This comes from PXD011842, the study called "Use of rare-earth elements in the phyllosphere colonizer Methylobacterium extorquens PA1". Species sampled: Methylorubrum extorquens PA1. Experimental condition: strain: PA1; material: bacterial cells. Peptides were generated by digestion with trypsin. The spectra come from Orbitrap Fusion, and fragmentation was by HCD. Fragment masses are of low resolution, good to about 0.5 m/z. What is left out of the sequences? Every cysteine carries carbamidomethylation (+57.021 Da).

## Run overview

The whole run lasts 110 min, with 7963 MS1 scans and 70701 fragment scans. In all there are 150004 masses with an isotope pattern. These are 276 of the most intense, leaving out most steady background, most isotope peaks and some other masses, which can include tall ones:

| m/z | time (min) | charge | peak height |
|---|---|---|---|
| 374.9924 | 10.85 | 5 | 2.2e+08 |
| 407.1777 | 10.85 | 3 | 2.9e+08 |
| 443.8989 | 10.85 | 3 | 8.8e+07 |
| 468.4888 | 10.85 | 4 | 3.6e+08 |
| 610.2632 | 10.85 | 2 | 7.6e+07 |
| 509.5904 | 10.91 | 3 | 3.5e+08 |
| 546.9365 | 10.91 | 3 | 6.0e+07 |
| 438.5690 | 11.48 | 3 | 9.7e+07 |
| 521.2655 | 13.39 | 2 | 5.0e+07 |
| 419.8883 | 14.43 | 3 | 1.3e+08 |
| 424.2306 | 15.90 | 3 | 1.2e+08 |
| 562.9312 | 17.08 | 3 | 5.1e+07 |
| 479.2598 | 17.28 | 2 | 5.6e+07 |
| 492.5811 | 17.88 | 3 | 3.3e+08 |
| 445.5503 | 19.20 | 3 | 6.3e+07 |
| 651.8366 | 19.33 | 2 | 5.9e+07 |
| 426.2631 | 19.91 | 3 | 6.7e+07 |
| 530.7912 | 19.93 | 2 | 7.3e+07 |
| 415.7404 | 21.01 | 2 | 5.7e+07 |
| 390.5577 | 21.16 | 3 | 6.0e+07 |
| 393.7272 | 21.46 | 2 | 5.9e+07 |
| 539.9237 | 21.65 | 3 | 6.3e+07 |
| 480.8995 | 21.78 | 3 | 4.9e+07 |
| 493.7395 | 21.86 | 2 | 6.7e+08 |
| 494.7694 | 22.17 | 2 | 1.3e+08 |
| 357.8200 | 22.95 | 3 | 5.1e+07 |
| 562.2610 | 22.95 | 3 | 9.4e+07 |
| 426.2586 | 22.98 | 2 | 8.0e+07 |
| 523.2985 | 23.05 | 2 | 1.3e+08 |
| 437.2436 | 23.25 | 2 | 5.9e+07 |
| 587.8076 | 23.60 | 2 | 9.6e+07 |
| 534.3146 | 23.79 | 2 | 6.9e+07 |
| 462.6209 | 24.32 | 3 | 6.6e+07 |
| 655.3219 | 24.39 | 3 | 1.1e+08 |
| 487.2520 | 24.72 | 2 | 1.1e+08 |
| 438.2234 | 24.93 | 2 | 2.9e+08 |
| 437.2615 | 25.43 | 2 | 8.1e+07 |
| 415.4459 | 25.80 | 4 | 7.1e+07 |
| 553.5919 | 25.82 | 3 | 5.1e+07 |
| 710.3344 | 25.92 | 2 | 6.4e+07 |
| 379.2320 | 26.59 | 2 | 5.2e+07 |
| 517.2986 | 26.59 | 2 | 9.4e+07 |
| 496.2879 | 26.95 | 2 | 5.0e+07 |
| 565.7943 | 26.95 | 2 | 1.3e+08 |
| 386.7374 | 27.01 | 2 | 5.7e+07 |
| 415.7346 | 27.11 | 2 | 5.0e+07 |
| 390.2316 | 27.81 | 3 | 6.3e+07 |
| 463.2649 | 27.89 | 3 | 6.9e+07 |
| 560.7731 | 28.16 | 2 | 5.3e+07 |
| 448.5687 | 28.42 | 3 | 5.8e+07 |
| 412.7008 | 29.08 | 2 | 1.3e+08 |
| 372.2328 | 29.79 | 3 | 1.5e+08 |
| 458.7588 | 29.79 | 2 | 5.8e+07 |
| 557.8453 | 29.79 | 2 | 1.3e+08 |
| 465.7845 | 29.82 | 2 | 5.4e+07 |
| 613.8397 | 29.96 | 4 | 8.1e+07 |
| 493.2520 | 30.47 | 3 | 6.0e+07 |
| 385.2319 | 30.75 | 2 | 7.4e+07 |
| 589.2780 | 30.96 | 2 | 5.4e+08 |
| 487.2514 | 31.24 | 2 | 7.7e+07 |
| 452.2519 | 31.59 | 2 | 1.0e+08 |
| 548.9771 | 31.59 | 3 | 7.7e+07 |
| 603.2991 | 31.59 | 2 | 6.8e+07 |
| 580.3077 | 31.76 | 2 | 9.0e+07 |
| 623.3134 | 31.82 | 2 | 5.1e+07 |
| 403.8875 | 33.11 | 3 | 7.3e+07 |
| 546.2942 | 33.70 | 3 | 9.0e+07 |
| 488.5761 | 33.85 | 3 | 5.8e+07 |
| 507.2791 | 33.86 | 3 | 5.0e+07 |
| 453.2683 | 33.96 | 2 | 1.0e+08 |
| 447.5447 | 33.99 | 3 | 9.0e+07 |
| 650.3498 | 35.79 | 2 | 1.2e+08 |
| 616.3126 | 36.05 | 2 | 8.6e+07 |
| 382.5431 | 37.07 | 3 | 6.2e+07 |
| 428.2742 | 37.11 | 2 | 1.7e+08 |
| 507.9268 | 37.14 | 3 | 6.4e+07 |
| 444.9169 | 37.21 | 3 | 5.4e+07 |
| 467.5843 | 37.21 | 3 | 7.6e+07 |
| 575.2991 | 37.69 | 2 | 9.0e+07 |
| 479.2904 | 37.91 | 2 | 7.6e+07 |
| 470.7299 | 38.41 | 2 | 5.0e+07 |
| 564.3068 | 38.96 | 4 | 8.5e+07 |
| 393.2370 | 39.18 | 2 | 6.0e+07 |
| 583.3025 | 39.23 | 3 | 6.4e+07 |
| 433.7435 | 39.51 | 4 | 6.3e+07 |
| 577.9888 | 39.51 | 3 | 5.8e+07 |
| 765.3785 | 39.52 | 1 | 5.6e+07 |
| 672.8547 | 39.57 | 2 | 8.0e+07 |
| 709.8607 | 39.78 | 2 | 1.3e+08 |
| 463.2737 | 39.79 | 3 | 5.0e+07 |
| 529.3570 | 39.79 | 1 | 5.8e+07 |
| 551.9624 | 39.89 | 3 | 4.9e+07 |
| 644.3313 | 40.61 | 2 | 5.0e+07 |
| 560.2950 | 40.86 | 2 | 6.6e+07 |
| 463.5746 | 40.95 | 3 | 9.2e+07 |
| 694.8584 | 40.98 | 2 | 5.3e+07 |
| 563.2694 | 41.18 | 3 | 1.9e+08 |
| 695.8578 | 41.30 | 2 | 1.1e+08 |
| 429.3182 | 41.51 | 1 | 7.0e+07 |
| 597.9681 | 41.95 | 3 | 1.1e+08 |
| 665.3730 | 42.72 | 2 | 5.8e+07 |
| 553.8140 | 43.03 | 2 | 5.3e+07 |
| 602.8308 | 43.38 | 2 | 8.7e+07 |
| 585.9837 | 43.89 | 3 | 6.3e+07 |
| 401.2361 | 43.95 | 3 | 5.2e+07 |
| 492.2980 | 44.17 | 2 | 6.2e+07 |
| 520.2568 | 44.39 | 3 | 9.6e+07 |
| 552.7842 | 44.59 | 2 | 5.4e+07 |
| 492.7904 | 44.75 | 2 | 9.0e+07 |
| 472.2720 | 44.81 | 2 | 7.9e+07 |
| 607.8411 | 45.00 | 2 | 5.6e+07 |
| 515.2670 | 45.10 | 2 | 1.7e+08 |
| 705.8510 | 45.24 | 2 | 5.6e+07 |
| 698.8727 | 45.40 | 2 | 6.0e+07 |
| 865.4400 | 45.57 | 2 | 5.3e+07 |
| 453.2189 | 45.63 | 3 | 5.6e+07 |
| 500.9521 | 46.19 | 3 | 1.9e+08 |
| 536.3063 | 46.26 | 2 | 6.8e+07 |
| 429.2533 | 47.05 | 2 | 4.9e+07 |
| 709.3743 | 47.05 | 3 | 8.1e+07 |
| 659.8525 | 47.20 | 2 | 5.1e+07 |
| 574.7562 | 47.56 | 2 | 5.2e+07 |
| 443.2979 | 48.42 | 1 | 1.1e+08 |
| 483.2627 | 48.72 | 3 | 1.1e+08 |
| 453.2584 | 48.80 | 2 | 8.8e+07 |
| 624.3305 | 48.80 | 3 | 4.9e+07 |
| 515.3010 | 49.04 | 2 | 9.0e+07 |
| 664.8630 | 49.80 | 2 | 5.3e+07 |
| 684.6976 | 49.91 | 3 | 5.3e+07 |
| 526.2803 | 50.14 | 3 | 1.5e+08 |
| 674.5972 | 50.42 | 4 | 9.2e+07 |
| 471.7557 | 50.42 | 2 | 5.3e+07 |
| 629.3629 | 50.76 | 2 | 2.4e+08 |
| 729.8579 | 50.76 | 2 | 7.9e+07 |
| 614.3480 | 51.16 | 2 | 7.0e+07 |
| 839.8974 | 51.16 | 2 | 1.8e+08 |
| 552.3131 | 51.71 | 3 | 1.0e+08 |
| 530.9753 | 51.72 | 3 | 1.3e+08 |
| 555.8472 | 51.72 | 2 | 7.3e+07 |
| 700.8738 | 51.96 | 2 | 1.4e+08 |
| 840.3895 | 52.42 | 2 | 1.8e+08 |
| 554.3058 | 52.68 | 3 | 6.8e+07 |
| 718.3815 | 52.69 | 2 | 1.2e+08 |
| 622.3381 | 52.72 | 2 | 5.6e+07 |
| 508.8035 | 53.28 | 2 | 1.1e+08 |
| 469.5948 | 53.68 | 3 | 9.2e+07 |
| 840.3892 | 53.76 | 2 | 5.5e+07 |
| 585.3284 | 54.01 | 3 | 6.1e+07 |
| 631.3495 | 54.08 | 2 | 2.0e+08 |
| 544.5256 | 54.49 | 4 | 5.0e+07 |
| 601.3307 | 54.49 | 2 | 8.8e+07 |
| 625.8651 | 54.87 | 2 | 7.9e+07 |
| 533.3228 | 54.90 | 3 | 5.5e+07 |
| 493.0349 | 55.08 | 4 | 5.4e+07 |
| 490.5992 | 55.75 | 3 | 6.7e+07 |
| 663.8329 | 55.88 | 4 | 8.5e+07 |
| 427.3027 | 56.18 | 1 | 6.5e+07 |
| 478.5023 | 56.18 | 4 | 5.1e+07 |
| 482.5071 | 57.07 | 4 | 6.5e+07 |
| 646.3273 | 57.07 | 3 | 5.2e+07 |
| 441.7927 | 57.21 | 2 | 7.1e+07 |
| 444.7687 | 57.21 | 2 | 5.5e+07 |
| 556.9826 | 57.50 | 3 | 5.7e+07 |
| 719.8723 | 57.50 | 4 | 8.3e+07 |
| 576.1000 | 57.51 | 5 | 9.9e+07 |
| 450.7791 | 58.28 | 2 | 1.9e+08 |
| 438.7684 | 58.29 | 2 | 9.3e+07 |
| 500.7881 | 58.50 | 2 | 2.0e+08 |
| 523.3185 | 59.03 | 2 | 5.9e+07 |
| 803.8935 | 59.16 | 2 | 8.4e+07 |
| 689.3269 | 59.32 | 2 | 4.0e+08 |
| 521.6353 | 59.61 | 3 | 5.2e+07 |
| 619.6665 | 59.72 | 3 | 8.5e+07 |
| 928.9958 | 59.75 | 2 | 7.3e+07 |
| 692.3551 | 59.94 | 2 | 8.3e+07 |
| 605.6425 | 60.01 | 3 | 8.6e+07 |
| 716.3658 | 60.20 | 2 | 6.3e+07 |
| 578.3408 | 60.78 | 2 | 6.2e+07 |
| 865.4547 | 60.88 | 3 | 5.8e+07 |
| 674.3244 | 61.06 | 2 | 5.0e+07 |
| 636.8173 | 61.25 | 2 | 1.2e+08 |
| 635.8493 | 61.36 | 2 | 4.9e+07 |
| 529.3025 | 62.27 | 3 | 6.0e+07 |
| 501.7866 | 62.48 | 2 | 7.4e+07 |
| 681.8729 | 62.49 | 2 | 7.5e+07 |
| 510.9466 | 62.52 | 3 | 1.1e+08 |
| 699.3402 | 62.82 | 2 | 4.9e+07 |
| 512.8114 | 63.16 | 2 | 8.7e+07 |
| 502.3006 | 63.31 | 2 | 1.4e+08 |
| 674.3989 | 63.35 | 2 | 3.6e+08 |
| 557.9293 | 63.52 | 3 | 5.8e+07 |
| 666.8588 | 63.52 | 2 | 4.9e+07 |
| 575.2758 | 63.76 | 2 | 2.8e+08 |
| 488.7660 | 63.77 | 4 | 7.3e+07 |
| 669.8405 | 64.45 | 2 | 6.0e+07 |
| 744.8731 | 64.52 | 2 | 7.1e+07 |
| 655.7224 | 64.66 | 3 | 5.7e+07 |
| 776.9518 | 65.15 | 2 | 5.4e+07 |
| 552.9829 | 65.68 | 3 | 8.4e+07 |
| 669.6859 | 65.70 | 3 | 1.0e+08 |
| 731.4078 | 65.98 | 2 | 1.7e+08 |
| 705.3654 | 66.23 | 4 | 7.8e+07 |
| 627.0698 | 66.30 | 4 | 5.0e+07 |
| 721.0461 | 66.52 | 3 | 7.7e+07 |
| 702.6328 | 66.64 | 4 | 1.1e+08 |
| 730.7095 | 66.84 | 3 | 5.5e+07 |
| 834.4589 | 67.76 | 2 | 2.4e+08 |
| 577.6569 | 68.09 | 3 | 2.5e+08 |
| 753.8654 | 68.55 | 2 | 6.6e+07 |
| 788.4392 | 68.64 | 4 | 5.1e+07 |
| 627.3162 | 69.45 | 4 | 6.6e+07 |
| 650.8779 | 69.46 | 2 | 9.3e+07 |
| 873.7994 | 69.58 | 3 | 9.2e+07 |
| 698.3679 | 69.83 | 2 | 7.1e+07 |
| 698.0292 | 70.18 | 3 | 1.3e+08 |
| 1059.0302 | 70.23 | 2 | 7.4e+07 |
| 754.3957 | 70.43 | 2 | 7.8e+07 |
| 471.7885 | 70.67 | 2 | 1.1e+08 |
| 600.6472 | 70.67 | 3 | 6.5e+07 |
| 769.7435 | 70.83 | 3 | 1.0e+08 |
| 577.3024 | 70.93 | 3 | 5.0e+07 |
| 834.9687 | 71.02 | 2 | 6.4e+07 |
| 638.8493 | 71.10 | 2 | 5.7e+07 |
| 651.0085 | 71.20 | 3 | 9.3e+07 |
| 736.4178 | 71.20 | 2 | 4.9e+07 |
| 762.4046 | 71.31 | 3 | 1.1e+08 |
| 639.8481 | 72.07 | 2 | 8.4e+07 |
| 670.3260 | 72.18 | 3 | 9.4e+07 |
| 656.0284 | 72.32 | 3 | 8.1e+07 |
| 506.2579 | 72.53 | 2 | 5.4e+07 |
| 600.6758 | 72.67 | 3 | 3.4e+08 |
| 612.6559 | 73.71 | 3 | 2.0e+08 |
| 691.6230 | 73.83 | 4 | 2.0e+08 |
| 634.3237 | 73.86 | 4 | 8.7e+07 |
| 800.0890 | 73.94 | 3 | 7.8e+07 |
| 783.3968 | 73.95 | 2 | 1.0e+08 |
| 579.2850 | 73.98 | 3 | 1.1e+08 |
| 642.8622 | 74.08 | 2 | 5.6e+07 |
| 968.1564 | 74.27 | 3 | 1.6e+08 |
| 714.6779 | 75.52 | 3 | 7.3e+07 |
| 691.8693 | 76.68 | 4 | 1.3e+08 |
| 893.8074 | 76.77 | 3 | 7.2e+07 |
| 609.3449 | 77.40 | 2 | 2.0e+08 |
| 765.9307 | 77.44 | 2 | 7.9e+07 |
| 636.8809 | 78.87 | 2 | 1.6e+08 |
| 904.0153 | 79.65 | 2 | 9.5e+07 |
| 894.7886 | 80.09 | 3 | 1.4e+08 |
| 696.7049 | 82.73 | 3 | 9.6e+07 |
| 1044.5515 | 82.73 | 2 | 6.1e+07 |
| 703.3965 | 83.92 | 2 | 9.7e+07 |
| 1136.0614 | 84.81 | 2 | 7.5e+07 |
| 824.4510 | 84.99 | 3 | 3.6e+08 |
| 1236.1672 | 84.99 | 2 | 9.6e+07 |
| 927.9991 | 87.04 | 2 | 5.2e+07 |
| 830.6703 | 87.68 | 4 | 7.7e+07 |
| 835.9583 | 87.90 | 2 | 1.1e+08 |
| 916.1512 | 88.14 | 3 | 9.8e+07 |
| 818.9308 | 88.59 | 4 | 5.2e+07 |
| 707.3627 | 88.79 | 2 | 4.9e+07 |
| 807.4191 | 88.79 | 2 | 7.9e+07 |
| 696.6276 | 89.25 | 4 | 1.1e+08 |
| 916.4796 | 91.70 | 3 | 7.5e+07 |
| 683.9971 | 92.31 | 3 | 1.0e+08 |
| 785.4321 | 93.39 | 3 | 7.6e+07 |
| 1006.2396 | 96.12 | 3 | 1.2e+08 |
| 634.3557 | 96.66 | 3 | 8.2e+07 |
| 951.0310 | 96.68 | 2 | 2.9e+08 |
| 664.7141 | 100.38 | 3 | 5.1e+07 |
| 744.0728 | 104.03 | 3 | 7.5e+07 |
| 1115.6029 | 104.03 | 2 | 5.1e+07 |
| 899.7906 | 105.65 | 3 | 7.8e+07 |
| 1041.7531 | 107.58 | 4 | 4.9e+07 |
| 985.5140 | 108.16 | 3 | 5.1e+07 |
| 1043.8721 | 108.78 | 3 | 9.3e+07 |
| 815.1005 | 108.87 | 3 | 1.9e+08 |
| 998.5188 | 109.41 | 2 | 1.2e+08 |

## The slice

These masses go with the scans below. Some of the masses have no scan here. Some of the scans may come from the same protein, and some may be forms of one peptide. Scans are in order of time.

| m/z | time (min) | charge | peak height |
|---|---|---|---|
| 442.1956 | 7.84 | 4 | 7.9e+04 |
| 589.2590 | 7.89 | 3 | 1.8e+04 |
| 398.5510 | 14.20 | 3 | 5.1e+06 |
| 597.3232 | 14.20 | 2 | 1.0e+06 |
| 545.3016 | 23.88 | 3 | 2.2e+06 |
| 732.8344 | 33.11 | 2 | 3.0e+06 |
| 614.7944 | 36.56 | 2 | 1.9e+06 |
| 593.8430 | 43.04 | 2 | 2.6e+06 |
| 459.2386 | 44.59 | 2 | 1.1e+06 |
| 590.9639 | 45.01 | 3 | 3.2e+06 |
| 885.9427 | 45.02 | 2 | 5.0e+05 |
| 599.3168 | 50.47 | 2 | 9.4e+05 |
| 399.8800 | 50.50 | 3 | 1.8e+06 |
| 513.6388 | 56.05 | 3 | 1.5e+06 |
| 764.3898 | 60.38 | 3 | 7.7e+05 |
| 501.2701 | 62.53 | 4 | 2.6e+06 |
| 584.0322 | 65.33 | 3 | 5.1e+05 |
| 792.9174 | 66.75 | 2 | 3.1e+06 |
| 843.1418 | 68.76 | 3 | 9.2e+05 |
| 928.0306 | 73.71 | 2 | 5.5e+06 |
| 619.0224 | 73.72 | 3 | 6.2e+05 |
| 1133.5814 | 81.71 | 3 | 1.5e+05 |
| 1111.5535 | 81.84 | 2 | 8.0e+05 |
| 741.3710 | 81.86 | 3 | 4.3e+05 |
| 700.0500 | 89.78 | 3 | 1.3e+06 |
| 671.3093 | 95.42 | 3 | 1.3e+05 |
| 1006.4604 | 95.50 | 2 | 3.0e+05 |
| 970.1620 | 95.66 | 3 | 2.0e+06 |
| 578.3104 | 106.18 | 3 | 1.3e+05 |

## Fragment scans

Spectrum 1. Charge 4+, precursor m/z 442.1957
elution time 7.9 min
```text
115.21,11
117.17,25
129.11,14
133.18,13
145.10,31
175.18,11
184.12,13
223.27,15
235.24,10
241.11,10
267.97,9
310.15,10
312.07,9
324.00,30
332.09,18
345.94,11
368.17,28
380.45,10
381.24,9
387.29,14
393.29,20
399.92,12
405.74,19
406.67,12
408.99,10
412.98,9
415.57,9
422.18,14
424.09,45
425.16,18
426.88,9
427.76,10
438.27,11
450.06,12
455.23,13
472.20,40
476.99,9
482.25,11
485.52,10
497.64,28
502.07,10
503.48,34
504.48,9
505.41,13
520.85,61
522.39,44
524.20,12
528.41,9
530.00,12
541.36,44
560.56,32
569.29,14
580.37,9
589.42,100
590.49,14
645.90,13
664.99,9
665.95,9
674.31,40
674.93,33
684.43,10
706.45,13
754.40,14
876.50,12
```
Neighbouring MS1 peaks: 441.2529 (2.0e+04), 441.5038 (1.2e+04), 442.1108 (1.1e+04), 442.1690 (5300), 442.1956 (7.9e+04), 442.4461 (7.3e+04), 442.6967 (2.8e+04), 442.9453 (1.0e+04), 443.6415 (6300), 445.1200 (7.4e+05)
Top hit: SGGGCGIHAERPDHCR 99%
From: Zinc/iron-chelating domain-containing protein (KEC54_16225, A0AAX3W9E0, Methylorubrum extorquens)
Peak annotations: y1 = 175.18, y3 = 472.20, y5 = 684.43, y8 2+ = 520.85, y9 2+ = 589.42, y10 2+ = 645.90, y11 2+ = 674.31, y12 2+ = 754.40, y12 3+ = 503.48, y13 3+ = 522.39, y15 3+ = 560.56, b2 = 145.10, y4-H2O = 569.29, b3-H2O = 184.12, b4-H2O = 241.11, a2 = 117.17

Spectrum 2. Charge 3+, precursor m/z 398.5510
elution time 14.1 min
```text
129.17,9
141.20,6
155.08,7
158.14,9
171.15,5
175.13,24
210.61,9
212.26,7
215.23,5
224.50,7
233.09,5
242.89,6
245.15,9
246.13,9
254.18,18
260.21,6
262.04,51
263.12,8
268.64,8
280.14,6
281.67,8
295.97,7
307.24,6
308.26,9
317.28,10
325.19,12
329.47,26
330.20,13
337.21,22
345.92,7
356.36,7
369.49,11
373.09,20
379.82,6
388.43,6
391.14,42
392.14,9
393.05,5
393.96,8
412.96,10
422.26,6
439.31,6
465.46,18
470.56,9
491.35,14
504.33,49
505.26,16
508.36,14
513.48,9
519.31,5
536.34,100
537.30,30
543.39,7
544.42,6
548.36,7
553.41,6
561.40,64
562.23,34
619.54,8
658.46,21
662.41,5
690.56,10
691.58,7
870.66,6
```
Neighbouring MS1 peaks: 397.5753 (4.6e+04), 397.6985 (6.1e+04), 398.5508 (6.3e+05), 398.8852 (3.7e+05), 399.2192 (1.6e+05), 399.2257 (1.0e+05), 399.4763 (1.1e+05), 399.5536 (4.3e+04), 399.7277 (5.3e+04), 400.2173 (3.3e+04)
Top hit: APRPNPGLESR 99%
From: NYN domain-containing protein (BK022_10455, A0A1S1P6F0, Methylorubrum extorquens)
Peak annotations: y1 = 175.13, y2 = 262.04, y3 = 391.14, y4 = 504.33, y5 = 561.40, y6 = 658.46, y9 2+ = 513.48, b3 = 325.19, b4 = 422.26, b5 = 536.34, b5 2+ = 268.64, b6 2+ = 317.28, b7 = 690.56, b7 2+ = 345.92, y1-NH3 = 158.14, y2-NH3 = 245.15, b3-H2O = 307.24, a2 = 141.20, b3-NH3 or b6-H2O 2+ = 308.26, y3 isotope = 392.14, y4 isotope = 505.26, b5 isotope = 537.30

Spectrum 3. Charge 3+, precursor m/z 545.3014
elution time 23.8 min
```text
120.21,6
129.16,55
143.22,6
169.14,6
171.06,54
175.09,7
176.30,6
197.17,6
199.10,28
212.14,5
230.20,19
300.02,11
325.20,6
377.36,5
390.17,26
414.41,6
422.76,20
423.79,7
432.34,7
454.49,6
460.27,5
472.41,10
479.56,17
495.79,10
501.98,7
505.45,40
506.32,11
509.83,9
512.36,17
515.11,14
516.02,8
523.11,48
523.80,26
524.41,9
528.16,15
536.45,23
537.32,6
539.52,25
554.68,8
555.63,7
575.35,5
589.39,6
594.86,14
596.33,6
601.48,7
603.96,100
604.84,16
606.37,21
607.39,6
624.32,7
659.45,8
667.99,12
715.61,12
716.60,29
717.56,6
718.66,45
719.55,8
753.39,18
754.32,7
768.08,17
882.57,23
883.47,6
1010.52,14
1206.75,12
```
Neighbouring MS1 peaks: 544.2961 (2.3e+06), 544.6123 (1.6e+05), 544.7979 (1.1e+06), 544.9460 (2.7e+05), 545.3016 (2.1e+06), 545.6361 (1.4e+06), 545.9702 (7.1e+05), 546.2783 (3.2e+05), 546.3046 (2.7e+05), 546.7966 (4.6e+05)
Top hit: VVTKPVKEFTDSAGR 99%
From: NYN domain-containing protein (BK022_10455, A0A1S1P6F0, Methylorubrum extorquens)
Peak annotations: y1 = 175.09, y4 = 390.17, y5 = 505.45, y6 = 606.37, y7 = 753.39, y8 = 882.57, y9 = 1010.52, y11 = 1206.75, y11 2+ = 603.96, y12 2+ = 667.99, y13 2+ = 718.66, y13 3+ = 479.56, y14 2+ = 768.08, y14 3+ = 512.36, b2 = 199.10, b3 = 300.02, b6 = 624.32, b9 2+ = 515.11, y6-NH3 = 589.39, y11-H2O 2+ = 594.86, b8-H2O 2+ = 432.34, a2 = 171.06, precursor-H2O 3+ = 539.52, F immonium = 120.21, y5 isotope = 506.32, y7 isotope = 754.32, y8 isotope = 883.47

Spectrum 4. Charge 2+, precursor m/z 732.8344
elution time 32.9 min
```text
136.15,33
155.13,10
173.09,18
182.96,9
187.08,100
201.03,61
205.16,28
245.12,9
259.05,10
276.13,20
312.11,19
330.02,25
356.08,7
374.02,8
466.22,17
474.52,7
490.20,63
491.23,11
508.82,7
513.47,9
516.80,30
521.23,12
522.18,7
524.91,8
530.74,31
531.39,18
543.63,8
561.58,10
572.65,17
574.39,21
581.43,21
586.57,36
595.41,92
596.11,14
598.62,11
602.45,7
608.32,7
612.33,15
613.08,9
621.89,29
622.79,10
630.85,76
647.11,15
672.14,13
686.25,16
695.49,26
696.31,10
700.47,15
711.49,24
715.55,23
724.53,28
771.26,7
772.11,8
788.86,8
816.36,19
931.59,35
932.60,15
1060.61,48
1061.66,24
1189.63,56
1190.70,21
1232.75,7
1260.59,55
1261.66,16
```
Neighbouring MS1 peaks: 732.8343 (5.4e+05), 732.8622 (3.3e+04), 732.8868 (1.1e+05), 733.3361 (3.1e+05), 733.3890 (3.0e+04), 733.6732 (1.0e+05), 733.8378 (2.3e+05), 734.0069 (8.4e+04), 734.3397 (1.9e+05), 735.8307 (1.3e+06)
Top hit: YGIRPGATDEEAEG 99%
From: NYN domain-containing protein (BK022_10455, A0A1S1P6F0, Methylorubrum extorquens)
Peak annotations: y2 = 205.16, y3 = 276.13, b4 = 490.20, b7 = 715.55, b8 = 816.36, b9 = 931.59, b10 = 1060.61, b10 2+ = 530.74, b11 = 1189.63, b11 2+ = 595.41, b12 = 1260.59, b12 2+ = 630.85, b13 2+ = 695.49, a12 = 1232.75, b4 isotope = 491.23, b9 isotope = 932.60, b10 isotope = 1061.66, b11 isotope = 1190.70, b12 isotope = 1261.66

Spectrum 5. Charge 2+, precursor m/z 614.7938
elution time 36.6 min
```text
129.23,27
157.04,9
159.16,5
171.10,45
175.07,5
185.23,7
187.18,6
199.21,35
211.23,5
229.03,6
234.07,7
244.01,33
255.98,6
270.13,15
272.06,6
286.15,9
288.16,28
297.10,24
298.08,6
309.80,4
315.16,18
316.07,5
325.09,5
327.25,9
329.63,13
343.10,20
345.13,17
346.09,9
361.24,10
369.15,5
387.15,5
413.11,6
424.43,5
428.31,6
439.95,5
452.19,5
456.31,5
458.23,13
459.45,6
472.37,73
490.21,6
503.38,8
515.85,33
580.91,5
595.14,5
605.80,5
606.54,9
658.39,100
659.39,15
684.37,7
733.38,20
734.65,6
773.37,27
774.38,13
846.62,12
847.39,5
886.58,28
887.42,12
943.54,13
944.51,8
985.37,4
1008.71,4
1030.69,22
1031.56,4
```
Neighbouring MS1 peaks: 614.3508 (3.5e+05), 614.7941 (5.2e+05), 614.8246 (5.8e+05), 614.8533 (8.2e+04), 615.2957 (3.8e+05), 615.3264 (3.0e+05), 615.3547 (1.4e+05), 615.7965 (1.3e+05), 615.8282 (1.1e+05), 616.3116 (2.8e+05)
Top hit: ADGVLDPAEGER 99%
From: TerB family tellurite resistance protein (BK022_11495, A0A1S1P9C1, Methylorubrum extorquens)
Peak annotations: y1 = 175.07, y3 = 361.24, y4 = 490.21, y6 = 658.39, y6 2+ = 329.63, y7 = 773.37, y8 = 886.58, b2 = 187.18, b3 = 244.01, b4 = 343.10, b5 = 456.31, y1-H2O = 157.04, y2-H2O = 286.15, b4-H2O = 325.09, a2 = 159.16, a4 = 315.16, a5 = 428.31, precursor-H2O 2+ = 605.80, y6 isotope = 659.39, y7 isotope = 774.38, y8 isotope = 887.42

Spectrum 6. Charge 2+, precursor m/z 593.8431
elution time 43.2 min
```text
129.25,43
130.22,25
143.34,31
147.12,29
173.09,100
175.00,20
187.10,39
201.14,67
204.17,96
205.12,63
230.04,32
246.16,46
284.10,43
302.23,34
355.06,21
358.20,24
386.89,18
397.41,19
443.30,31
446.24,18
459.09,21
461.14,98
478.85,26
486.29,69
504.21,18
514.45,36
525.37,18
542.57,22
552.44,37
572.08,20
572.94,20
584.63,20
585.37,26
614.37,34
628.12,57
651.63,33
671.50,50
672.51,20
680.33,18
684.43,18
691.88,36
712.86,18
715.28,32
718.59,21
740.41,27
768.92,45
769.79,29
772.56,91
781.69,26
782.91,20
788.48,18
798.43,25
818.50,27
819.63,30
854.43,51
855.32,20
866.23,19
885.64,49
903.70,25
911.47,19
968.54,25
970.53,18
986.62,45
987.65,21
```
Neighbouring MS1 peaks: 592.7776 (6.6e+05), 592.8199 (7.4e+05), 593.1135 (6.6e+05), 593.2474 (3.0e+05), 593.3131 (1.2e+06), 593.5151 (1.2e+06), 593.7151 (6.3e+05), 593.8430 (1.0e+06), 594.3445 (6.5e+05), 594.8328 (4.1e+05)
Top hit: TVTLTGQPTLR 99%
From: 3-phosphoshikimate 1-carboxyvinyltransferase (aroA, B7KZL6, Methylorubrum extorquens)
Peak annotations: y1 = 175.00, y4 = 486.29, y5 = 614.37, y6 = 671.50, y7 = 772.56, y7 2+ = 386.89, y8 = 885.64, y8 2+ = 443.30, y9 = 986.62, b2 = 201.14, b3 = 302.23, b8 = 798.43, y9-H2O = 968.54, b4-H2O = 397.41, b7-NH3 = 684.43, a2 = 173.09, y6 isotope = 672.51, y9 isotope = 987.65

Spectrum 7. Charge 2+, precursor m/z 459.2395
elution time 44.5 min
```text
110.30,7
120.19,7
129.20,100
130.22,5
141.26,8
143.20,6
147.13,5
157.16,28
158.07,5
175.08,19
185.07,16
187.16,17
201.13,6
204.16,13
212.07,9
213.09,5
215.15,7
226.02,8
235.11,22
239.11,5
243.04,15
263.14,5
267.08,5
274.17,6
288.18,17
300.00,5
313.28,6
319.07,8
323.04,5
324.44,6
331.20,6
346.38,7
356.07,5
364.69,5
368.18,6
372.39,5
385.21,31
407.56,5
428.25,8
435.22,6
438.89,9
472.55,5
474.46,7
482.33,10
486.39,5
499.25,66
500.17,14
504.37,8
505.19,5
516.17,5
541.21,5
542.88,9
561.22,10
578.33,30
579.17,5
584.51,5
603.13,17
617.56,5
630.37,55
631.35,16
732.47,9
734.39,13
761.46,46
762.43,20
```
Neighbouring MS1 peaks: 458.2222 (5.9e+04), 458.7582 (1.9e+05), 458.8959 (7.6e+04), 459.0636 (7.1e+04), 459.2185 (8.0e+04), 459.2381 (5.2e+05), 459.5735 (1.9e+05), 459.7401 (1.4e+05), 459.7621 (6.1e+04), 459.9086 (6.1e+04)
Top hit: GVMMNPLR 99%
From: 3-phosphoshikimate 1-carboxyvinyltransferase (aroA, B7KZL6, Methylorubrum extorquens)
Peak annotations: y1 = 175.08, y3 = 385.21, y4 = 499.25, y5 = 630.37, y6 = 761.46, b2 = 157.16, y3-NH3 = 368.18, y4-NH3 = 482.33, b5-NH3 = 516.17, a2 = 129.20, b3 or y2 = 288.18, y4 isotope = 500.17, y5 isotope = 631.35, y6 isotope = 762.43

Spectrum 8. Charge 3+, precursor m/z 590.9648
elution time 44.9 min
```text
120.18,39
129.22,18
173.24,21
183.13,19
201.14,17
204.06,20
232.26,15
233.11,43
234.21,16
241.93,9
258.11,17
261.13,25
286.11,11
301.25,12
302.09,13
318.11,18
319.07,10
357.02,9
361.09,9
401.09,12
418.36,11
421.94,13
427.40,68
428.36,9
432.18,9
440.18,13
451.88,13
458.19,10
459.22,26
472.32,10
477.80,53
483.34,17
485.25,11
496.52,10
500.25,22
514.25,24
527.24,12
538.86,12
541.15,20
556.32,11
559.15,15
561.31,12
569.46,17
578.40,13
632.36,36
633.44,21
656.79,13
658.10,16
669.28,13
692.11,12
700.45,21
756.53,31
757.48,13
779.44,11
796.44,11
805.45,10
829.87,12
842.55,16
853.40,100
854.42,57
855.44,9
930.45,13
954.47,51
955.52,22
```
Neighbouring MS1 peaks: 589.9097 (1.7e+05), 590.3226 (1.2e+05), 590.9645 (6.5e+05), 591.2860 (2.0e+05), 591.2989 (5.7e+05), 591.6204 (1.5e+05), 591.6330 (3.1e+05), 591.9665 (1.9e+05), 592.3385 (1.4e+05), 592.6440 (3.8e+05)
Top hit: LFGAEVTVTPSGEGGHGR 99%
From: 3-phosphoshikimate 1-carboxyvinyltransferase (aroA, B7KZL6, Methylorubrum extorquens)
Peak annotations: y2 = 232.26, y5 = 483.34, y7 = 669.28, y9 = 853.40, y9 2+ = 427.40, y10 = 954.47, y10 2+ = 477.80, y11 2+ = 527.24, y14 2+ = 692.11, b2 = 261.13, b3 = 318.11, b5-H2O = 500.25, b7-H2O = 700.45, a2 = 233.11, F immonium = 120.18, y9 isotope = 854.42, y10 isotope = 955.52

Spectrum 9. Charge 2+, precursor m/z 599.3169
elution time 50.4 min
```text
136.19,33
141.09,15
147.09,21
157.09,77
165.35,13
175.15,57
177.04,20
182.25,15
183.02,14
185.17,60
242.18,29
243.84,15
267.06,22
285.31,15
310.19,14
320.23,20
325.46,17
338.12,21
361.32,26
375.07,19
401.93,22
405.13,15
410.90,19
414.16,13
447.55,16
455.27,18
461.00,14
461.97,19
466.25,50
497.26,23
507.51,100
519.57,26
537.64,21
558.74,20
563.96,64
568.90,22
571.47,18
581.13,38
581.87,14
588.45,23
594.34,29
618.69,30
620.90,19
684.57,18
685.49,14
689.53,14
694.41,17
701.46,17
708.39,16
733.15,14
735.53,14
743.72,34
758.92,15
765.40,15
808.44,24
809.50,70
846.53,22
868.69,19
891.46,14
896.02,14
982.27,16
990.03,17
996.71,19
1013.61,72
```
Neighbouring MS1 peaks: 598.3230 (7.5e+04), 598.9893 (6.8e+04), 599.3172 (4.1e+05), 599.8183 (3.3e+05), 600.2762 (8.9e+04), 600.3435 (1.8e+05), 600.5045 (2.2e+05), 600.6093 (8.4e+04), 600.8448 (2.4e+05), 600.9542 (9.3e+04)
Top hit: ALGFDIDYKR 99%
From: NYN domain-containing protein (BK022_10455, A0A1S1P6F0, Methylorubrum extorquens)
Peak annotations: y1 = 175.15, y3 = 466.25, y4 = 581.13, y5 = 694.41, y6 = 809.50, y8 = 1013.61, y8 2+ = 507.51, y9 2+ = 563.96, b2 = 185.17, b3 = 242.18, y2-H2O = 285.31, a2 = 157.09, a4 = 361.32, Y immonium = 136.19

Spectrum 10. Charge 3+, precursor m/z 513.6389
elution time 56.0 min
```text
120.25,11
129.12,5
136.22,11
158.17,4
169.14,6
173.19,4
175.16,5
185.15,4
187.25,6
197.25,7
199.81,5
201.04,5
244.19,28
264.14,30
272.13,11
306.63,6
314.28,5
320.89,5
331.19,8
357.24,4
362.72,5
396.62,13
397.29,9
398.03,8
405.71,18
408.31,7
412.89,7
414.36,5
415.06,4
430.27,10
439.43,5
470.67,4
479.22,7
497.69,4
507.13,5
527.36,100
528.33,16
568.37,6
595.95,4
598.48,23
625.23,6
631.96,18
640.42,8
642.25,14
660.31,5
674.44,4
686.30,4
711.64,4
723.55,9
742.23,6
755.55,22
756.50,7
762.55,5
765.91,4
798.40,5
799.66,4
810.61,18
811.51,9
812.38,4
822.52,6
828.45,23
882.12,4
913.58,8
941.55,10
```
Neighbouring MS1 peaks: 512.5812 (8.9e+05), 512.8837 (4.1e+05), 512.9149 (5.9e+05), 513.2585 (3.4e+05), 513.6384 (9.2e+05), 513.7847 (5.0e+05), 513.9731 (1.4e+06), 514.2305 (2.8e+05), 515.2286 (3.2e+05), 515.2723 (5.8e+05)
Top hit: LRAEGLTSLAPVVGR 99%
From: Dihydroorotate dehydrogenase (quinone) (pyrD, A0A2N9ATA1, Methylorubrum extorquens)
Peak annotations: y1 = 175.16, y3 = 331.19, y4 = 430.27, y6 = 598.48, y8 = 798.40, b6 = 640.42, b8 = 828.45, b9 = 941.55, b8-H2O 2+ = 405.71, b5 2+ or y5 2+ = 264.14, y5 or b5 = 527.36

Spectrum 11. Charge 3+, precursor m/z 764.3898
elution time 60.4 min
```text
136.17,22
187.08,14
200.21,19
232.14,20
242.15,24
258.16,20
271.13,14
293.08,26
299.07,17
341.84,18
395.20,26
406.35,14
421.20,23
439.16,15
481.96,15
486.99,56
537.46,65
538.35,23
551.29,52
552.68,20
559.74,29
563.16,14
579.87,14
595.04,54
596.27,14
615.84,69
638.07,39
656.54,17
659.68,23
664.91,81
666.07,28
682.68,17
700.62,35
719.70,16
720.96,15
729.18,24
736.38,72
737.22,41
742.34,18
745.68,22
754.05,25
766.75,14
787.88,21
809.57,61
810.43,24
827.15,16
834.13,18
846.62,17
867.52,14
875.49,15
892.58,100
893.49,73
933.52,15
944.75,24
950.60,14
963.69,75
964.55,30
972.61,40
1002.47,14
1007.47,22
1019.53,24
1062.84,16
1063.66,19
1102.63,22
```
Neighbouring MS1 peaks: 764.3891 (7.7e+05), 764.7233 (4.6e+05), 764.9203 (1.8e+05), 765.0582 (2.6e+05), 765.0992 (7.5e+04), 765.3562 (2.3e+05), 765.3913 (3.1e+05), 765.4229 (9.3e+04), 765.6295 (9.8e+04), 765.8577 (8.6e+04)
Top hit: ARPQVEGAYEQVAGVAQAAYGR 99%
From: CsbD family protein (KEC54_12145, A0AAX3WKU4, Methylorubrum extorquens)
Peak annotations: y2 = 232.14, y3 = 395.20, y5 = 537.46, y7 = 736.38, y9 = 892.58, y10 = 963.69, y11 = 1062.84, y14 2+ = 742.34, b8 = 809.57, b9 = 972.61, b9 2+ = 486.99, b10 2+ = 551.29, b12 2+ = 664.91, b13 2+ = 700.62, b14 2+ = 729.18, y9-NH3 = 875.49, a2 = 200.21, Y immonium = 136.17, y5 isotope = 538.35, y7 isotope = 737.22, b8 isotope = 810.43, y9 isotope = 893.49, y10 isotope = 964.55

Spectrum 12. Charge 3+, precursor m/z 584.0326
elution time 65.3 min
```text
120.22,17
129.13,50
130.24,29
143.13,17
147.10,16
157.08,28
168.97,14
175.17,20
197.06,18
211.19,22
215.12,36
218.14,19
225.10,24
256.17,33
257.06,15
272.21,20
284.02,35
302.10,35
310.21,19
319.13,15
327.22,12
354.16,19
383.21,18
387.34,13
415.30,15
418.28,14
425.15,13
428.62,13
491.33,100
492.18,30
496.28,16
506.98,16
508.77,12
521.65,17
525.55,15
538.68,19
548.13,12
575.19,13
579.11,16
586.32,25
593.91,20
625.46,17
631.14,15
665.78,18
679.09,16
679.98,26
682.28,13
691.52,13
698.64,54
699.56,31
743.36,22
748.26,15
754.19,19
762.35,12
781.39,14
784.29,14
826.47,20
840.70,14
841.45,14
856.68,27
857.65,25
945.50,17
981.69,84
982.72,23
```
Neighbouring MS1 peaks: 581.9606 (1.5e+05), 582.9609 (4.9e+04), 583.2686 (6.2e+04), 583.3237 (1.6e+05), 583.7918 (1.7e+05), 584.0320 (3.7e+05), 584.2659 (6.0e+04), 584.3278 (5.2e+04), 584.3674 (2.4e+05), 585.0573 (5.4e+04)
Top hit: VGVVSTLLPGLKPATVAK 99%
From: Molybdopterin-binding protein (KEC54_06040, A0AAX3WHT1, Methylorubrum extorquens)
Peak annotations: y1 = 147.10, y2 = 218.14, y4 = 418.28, y6 = 586.32, y10 = 981.69, y10 2+ = 491.33, y11 2+ = 548.13, y14 2+ = 698.64, y15 2+ = 748.26, b2 = 157.08, b3 = 256.17, a2 or y1-H2O = 129.13, y10 isotope = 982.72

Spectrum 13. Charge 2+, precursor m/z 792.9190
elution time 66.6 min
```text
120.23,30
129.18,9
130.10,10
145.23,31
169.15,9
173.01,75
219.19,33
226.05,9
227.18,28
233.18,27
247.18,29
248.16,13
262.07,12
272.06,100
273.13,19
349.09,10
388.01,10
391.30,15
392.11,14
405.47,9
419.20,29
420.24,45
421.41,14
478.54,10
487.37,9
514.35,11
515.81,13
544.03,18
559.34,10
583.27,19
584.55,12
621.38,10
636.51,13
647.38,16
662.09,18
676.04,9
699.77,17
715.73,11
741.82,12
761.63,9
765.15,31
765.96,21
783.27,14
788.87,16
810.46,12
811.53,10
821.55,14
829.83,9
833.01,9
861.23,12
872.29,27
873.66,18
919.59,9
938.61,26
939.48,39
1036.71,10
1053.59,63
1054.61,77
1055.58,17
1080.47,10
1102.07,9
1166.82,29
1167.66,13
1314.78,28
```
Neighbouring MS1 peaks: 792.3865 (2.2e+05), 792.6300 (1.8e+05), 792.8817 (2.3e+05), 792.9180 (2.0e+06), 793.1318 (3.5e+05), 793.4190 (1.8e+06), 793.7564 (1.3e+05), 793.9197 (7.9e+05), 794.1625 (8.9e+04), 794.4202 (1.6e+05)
Top hit: TAVFIDGANLYATTK 99%
From: NYN domain-containing protein (BK022_10455, A0A1S1P6F0, Methylorubrum extorquens)
Peak annotations: y3 = 349.09, y4 = 420.24, y5 = 583.27, y7 = 810.46, y9 = 938.61, y10 = 1053.59, y11 = 1166.82, b2 = 173.01, b3 = 272.06, b4 = 419.20, b6 = 647.38, y1-H2O = 129.18, y1-NH3 = 130.10, b5-H2O = 514.35, a2 = 145.23, a4 = 391.30, F immonium = 120.23, y4 isotope = 421.41, y11 isotope = 1167.66

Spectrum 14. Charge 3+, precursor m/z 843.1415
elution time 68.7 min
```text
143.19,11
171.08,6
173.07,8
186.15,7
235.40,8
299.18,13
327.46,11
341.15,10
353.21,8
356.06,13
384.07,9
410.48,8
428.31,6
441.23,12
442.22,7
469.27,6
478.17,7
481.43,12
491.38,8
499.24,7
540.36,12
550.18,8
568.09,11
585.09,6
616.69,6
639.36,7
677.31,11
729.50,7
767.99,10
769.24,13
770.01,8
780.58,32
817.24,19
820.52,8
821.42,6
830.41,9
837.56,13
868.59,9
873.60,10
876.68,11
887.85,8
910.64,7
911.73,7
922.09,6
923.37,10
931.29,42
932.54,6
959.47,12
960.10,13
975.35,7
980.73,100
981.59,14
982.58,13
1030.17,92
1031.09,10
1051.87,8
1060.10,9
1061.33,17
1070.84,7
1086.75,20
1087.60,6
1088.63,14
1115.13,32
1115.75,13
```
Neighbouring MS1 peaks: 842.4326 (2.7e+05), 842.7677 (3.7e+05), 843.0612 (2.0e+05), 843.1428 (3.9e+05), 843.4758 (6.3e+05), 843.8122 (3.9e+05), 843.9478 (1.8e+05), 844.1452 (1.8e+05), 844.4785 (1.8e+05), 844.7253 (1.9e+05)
Top hit: GIQGLVVSNTTIARPTSLVESSVAK 90%
From: Dihydroorotate dehydrogenase (quinone) (pyrD, A0A2N9ATA1, Methylorubrum extorquens)
Peak annotations: y14 2+ = 729.50, y16 2+ = 830.41, y17 2+ = 887.85, y18 2+ = 931.29, y19 2+ = 980.73, y20 2+ = 1030.17, y21 2+ = 1086.75, y22 2+ = 1115.13, b2 = 171.08, b4 = 356.06, b5 = 469.27, b6 = 568.09, y18-H2O 2+ = 922.09, a5 = 441.23, a7 = 639.36, b3 or y3-H2O = 299.18

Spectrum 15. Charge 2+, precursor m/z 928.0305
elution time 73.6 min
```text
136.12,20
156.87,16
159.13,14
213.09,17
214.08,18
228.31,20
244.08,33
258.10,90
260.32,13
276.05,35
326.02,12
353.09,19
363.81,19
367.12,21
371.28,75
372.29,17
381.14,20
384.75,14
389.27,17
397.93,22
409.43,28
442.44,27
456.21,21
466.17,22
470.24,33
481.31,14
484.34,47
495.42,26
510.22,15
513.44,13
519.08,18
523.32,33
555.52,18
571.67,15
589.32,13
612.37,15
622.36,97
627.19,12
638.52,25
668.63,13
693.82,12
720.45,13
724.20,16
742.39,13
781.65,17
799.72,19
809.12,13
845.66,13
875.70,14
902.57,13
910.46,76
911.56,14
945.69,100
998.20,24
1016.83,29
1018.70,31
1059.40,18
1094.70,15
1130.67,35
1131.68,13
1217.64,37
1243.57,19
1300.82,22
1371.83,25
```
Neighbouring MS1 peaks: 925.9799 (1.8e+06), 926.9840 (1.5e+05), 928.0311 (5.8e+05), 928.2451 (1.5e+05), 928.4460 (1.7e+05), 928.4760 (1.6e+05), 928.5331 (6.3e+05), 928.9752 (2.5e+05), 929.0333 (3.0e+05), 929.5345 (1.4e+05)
Top hit: SAVLLAGLNAPGTTTVIEK 99%
From: 3-phosphoshikimate 1-carboxyvinyltransferase (aroA, B7KZL6, Methylorubrum extorquens)
Peak annotations: y2 = 276.05, y3 = 389.27, y5 = 589.32, y9 = 945.69, y10 = 1016.83, y11 = 1130.67, y12 = 1243.57, y12 2+ = 622.36, y13 = 1300.82, y14 = 1371.83, y16 2+ = 799.72, b2 = 159.13, b3 = 258.10, b4 = 371.28, b5 = 484.34, b6 = 555.52, b7 = 612.37, b10 = 910.46, b4 isotope = 372.29, b10 isotope = 911.56, y11 isotope = 1131.68

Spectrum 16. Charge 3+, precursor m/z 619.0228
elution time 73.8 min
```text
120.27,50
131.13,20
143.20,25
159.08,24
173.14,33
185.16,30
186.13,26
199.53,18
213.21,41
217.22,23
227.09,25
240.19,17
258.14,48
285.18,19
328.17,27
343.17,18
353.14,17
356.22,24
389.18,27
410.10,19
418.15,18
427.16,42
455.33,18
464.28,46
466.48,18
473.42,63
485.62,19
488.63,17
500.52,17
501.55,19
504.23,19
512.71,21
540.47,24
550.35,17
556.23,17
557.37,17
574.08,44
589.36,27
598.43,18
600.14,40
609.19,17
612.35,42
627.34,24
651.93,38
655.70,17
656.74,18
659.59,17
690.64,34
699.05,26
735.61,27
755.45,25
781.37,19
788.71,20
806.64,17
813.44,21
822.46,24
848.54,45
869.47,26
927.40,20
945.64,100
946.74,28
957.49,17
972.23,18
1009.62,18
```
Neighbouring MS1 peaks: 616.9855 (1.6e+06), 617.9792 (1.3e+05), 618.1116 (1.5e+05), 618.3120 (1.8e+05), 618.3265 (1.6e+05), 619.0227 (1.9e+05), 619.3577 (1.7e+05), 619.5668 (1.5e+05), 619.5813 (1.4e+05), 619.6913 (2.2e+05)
Same neutral mass as scan 15, in a different charge state and at about the same time. Recurring here: scan 15's b2, b3, b7, y3, y5 and y9.
Top hit: SAVLLAGLNAPGTTTVIEK 99%
From: 3-phosphoshikimate 1-carboxyvinyltransferase (aroA, B7KZL6, Methylorubrum extorquens)
Peak annotations: y3 = 389.18, y5 = 589.36, y6 = 690.64, y8 = 848.54, y9 = 945.64, y9 2+ = 473.42, b2 = 159.08, b3 = 258.14, b7 = 612.35, b11 2+ = 504.23, b3-H2O = 240.19, b4-H2O = 353.14, a2 = 131.13, y9 isotope = 946.74

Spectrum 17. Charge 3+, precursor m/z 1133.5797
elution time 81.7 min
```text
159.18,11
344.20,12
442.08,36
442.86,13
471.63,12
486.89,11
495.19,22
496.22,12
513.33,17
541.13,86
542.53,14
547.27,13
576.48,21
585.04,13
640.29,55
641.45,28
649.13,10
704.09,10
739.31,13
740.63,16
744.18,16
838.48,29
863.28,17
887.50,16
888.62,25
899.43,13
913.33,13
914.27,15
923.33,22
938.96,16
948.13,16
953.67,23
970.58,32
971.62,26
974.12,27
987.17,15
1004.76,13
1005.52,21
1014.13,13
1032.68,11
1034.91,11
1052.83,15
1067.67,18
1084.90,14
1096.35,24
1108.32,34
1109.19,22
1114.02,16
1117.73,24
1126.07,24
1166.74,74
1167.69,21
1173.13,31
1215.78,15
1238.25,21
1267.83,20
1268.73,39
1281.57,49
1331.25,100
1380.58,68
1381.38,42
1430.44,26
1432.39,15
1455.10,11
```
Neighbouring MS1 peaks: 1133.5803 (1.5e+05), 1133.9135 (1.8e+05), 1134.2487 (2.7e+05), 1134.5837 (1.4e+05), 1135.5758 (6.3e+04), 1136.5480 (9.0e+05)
Top hit: (pyro)-QSADGVVVVSEPLDKEHATWTPVPDNSVVIAR 90%
From: Class II glutamine amidotransferase (KEC54_27845, A0A1P8QMD3, Methylorubrum extorquens)
Peak annotations: y9 = 970.58, y11 = 1166.74, y12 = 1267.83, y21 2+ = 1173.13, y23 2+ = 1281.57, y25 2+ = 1380.58, b5 = 442.08, b6 = 541.13, b7 = 640.29, b8 = 739.31, b9 = 838.48, b18 2+ = 923.33, b21-H2O 2+ = 1108.32, b17 2+ or y24 3+ = 887.50, y26 3+ or y9-NH3 = 953.67, W immonium = 159.18, b7 isotope = 641.45, y11 isotope = 1167.69

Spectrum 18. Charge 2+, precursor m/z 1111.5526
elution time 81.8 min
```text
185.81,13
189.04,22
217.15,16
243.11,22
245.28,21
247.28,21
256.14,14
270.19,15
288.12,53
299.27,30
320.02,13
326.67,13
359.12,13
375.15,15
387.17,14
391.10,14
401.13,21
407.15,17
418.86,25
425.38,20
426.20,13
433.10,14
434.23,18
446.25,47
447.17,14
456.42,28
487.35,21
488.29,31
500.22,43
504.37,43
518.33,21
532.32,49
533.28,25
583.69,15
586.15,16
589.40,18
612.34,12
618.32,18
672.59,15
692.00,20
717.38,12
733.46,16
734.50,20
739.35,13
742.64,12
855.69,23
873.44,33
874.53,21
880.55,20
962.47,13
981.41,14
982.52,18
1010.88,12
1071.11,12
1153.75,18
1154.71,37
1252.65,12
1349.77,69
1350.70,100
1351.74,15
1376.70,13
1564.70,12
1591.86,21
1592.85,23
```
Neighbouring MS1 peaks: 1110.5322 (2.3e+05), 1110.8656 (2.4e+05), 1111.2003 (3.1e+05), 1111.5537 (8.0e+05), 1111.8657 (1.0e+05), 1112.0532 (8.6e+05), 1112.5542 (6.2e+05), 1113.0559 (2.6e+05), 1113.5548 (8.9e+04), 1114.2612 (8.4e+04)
Top hit: LMMGVVGGQPVTATFDGDASLR 99%
From: 3-phosphoshikimate 1-carboxyvinyltransferase (aroA, B7KZL6, Methylorubrum extorquens)
Peak annotations: y2 = 288.12, y3 = 375.15, y4 = 446.25, y6 = 618.32, y7 = 733.46, y8 = 880.55, y9 = 981.41, y12 = 1252.65, y13 = 1349.77, y14 2+ = 739.35, y16 = 1591.86, b2 = 245.28, b4 = 433.10, b5 = 532.32, b9 = 873.44, y2-H2O = 270.19, a2 = 217.15, a5 = 504.37, a8 = 717.38, y4 isotope = 447.17, b9 isotope = 874.53, y16 isotope = 1592.85

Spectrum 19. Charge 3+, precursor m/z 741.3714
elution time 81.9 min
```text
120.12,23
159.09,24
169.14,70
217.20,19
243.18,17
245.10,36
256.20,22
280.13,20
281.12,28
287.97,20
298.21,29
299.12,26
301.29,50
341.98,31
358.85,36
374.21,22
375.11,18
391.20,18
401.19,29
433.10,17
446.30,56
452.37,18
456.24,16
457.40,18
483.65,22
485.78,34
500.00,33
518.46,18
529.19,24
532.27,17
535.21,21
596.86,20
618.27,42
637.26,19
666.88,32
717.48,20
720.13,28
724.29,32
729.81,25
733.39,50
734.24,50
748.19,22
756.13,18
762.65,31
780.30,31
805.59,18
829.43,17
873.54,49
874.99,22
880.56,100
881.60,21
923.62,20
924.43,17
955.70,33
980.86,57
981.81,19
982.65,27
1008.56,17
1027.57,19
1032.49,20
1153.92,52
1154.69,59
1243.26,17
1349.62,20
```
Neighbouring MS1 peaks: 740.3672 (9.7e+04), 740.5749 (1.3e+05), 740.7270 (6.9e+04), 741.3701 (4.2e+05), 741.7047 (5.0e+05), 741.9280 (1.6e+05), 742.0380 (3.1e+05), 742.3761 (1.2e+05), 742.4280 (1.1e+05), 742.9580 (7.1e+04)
Same neutral mass as scan 18, in a different charge state and at about the same time. The peaks in common include that scan's b4, b5, b9, y4, y6, y7, y8 and y13.
Top hit: LMMGVVGGQPVTATFDGDASLR 99%
From: 3-phosphoshikimate 1-carboxyvinyltransferase (aroA, B7KZL6, Methylorubrum extorquens)
Peak annotations: y4 = 446.30, y5 2+ = 281.12, y6 = 618.27, y7 = 733.39, y8 = 880.56, y13 = 1349.62, b2 = 245.10, b4 = 433.10, b5 = 532.27, b9 = 873.54, b11 2+ = 535.21, a8 = 717.48, a2 or b4 2+ = 217.20, F immonium = 120.12, y8 isotope = 881.60

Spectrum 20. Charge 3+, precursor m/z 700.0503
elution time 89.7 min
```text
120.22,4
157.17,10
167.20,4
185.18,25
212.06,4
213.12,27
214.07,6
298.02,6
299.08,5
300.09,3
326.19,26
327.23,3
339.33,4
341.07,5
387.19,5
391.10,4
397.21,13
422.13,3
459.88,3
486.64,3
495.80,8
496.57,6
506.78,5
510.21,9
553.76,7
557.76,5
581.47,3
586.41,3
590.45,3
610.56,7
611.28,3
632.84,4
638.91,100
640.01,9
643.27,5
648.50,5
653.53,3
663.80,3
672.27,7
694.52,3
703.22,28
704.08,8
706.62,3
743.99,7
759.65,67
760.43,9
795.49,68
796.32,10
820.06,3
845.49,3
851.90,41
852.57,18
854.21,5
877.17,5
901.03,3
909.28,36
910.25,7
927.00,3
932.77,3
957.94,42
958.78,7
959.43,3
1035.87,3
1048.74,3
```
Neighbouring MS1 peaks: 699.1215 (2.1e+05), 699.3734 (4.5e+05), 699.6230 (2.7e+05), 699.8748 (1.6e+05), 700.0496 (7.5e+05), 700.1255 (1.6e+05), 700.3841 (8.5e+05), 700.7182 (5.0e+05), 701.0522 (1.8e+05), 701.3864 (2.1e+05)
Top hit: IAPDIALEGLDAMTATALRR 90%
From: Dihydroorotate dehydrogenase (quinone) (pyrD, A0A2N9ATA1, Methylorubrum extorquens)
Peak annotations: y9 2+ = 495.80, y13 2+ = 703.22, y14 2+ = 759.65, y16 2+ = 851.90, y17 2+ = 909.28, y18 2+ = 957.94, b2 = 185.18, b4 = 397.21, b5 = 510.21, b12 2+ = 590.45, b2-H2O = 167.20, a9 = 852.57, a2 or y1-H2O = 157.17

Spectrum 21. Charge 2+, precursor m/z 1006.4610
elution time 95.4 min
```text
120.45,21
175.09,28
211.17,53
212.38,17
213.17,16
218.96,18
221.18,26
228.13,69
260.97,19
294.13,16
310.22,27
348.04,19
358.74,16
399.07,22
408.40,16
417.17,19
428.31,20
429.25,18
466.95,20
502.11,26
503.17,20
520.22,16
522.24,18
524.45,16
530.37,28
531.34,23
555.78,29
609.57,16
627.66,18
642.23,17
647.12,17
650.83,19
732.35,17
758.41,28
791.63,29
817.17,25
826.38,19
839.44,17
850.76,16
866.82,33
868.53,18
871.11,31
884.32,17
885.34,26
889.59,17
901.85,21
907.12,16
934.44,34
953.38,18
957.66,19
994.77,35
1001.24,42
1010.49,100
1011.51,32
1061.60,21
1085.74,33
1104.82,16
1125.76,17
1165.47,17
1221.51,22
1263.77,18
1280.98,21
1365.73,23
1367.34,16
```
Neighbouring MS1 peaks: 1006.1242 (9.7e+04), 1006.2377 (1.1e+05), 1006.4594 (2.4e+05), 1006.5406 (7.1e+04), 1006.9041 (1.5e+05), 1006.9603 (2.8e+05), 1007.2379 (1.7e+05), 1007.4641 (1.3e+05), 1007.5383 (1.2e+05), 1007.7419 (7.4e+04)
Top hit: DMTSLVELIGSDGSSSEER 99%
From: TerB family tellurite resistance protein (BK022_11495, A0A1S1P9C1, Methylorubrum extorquens)
Peak annotations: y1 = 175.09, y4 = 520.22, y9 = 953.38, y10 = 1010.49, y13 = 1365.73, b3 = 348.04, b8 = 889.59, b4-H2O = 417.17, b5-H2O = 530.37, b7-H2O = 758.41, a2 = 218.96, y10 isotope = 1011.51

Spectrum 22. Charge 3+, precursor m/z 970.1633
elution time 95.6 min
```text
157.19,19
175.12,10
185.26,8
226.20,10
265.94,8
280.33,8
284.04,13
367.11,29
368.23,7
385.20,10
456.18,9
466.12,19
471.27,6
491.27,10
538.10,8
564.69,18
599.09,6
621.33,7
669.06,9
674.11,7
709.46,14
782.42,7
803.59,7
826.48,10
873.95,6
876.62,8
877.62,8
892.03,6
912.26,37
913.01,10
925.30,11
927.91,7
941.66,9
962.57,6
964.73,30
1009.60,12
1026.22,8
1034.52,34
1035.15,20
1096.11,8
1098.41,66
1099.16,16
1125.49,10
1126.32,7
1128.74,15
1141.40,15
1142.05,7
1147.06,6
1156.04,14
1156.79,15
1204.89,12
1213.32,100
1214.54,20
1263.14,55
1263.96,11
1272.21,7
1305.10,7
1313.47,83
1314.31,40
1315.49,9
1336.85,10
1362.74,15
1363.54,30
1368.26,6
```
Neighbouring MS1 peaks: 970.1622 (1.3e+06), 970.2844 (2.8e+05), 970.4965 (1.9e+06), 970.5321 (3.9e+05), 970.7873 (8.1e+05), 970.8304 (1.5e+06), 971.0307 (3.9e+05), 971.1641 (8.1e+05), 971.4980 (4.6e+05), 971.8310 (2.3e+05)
Top hit: SPVTVDDGAMIATSFPSFRPTMLALGAR 90%
From: 3-phosphoshikimate 1-carboxyvinyltransferase (aroA, B7KZL6, Methylorubrum extorquens)
Peak annotations: y1 = 175.12, y14 2+ = 782.42, y16 2+ = 876.62, y19 2+ = 1034.52, y21 2+ = 1098.41, y22 2+ = 1156.04, y23 2+ = 1213.32, y25 2+ = 1313.47, y26 2+ = 1362.74, b2 = 185.26, b3 = 284.04, b4 = 385.20, b6 = 599.09, b4-H2O = 367.11, a2 or y1-H2O = 157.19, y17 2+ or b18 2+ = 912.26, b4-H2O isotope = 368.23

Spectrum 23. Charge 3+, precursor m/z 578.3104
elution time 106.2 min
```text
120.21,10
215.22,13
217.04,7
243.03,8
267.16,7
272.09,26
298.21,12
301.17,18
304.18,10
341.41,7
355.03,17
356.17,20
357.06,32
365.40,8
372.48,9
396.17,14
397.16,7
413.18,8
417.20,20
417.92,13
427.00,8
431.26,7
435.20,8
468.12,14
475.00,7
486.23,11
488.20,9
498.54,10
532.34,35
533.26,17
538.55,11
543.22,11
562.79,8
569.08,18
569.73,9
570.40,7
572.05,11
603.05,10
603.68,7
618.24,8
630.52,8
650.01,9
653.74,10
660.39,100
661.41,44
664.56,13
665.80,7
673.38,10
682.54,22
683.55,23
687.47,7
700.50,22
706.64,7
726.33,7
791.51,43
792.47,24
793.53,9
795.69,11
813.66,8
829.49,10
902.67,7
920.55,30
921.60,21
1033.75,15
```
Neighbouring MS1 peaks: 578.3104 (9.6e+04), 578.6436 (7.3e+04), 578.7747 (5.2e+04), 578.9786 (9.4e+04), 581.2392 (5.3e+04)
Top hit: TGLITTLIEMGADIER 99%
From: 3-phosphoshikimate 1-carboxyvinyltransferase (aroA, B7KZL6, Methylorubrum extorquens)
Peak annotations: y2 = 304.18, y3 = 417.20, y4 = 532.34, y6 = 660.39, y7 = 791.51, y8 = 920.55, y9 = 1033.75, b3 = 272.09, b5 = 486.23, b7 = 700.50, b8 = 813.66, b7-H2O = 682.54, b13-H2O 2+ = 650.01, b14-H2O 2+ = 706.64, y6 isotope = 661.41, y7 isotope = 792.47, y8 isotope = 921.60

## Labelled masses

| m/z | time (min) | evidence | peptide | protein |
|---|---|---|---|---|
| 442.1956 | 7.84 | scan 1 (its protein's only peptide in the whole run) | SGGGCGIHAERPDHCR | Zinc/iron-chelating domain-containing protein (A0AAX3W9E0) (rests on one peptide) |
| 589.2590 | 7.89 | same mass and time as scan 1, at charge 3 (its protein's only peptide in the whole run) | SGGGCGIHAERPDHCR | Zinc/iron-chelating domain-containing protein (A0AAX3W9E0) (rests on one peptide) |
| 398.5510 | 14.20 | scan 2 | APRPNPGLESR | NYN domain-containing protein (A0A1S1P6F0) |
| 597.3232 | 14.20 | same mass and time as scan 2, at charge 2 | APRPNPGLESR | NYN domain-containing protein (A0A1S1P6F0) |
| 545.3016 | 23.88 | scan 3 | VVTKPVKEFTDSAGR | NYN domain-containing protein (A0A1S1P6F0) |
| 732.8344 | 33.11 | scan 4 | YGIRPGATDEEAEG | NYN domain-containing protein (A0A1S1P6F0) |
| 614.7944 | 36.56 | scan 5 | ADGVLDPAEGER | TerB family tellurite resistance protein (A0A1S1P9C1) |
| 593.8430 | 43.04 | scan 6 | TVTLTGQPTLR | aroA |
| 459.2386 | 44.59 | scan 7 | GVMMNPLR | aroA |
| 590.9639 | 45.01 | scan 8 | LFGAEVTVTPSGEGGHGR | aroA |
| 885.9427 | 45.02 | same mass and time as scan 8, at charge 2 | LFGAEVTVTPSGEGGHGR | aroA |
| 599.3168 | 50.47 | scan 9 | ALGFDIDYKR | NYN domain-containing protein (A0A1S1P6F0) |
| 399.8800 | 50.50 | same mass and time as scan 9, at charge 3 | ALGFDIDYKR | NYN domain-containing protein (A0A1S1P6F0) |
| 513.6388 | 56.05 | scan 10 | LRAEGLTSLAPVVGR | pyrD |
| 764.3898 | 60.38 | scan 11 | ARPQVEGAYEQVAGVAQAAYGR | CsbD family protein (A0AAX3WKU4) |
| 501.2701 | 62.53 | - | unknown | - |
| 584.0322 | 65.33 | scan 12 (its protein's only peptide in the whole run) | VGVVSTLLPGLKPATVAK | Molybdopterin-binding protein (A0AAX3WHT1) (rests on one peptide) |
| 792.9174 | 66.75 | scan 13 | TAVFIDGANLYATTK | NYN domain-containing protein (A0A1S1P6F0) |
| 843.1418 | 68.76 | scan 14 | GIQGLVVSNTTIARPTSLVESSVAK | pyrD |
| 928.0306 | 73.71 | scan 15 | SAVLLAGLNAPGTTTVIEK | aroA |
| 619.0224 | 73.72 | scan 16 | SAVLLAGLNAPGTTTVIEK | aroA |
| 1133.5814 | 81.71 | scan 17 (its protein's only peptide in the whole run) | (pyro)-QSADGVVVVSEPLDKEHATWTPVPDNSVVIAR | Class II glutamine amidotransferase (A0A1P8QMD3) (rests on one peptide) |
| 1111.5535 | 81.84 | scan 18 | LMMGVVGGQPVTATFDGDASLR | aroA |
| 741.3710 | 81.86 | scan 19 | LMMGVVGGQPVTATFDGDASLR | aroA |
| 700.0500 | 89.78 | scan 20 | IAPDIALEGLDAMTATALRR | pyrD |
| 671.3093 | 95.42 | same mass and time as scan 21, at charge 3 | DMTSLVELIGSDGSSSEER | TerB family tellurite resistance protein (A0A1S1P9C1) |
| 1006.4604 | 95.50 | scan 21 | DMTSLVELIGSDGSSSEER | TerB family tellurite resistance protein (A0A1S1P9C1) |
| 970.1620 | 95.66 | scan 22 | SPVTVDDGAMIATSFPSFRPTMLALGAR | aroA |
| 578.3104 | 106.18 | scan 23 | TGLITTLIEMGADIER | aroA |

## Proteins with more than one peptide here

- Scans 2, 3, 4, 9 and 13: 5 peptides of NYN domain-containing protein (BK022_10455, A0A1S1P6F0, Methylorubrum extorquens). These scans cover residues 7-31, 74-88 and 194-218 of its 218 residues.
- Scans 5 and 21: 2 peptides of TerB family tellurite resistance protein (BK022_11495, A0A1S1P9C1, Methylorubrum extorquens). These scans cover residues 44-55 and 87-105 of its 158 residues.
- Scans 6, 7, 8, 15, 16, 18, 19, 22 and 23: 7 peptides of 3-phosphoshikimate 1-carboxyvinyltransferase (aroA, B7KZL6, Methylorubrum extorquens). These scans cover residues 106-127, 180-198, 211-239, 271-294 and 419-446 of its 453 residues.
- Scans 10, 14 and 20: 3 peptides of Dihydroorotate dehydrogenase (quinone) (pyrD, A0A2N9ATA1, Methylorubrum extorquens). These scans cover residues 144-188 and 267-281 of its 290 residues.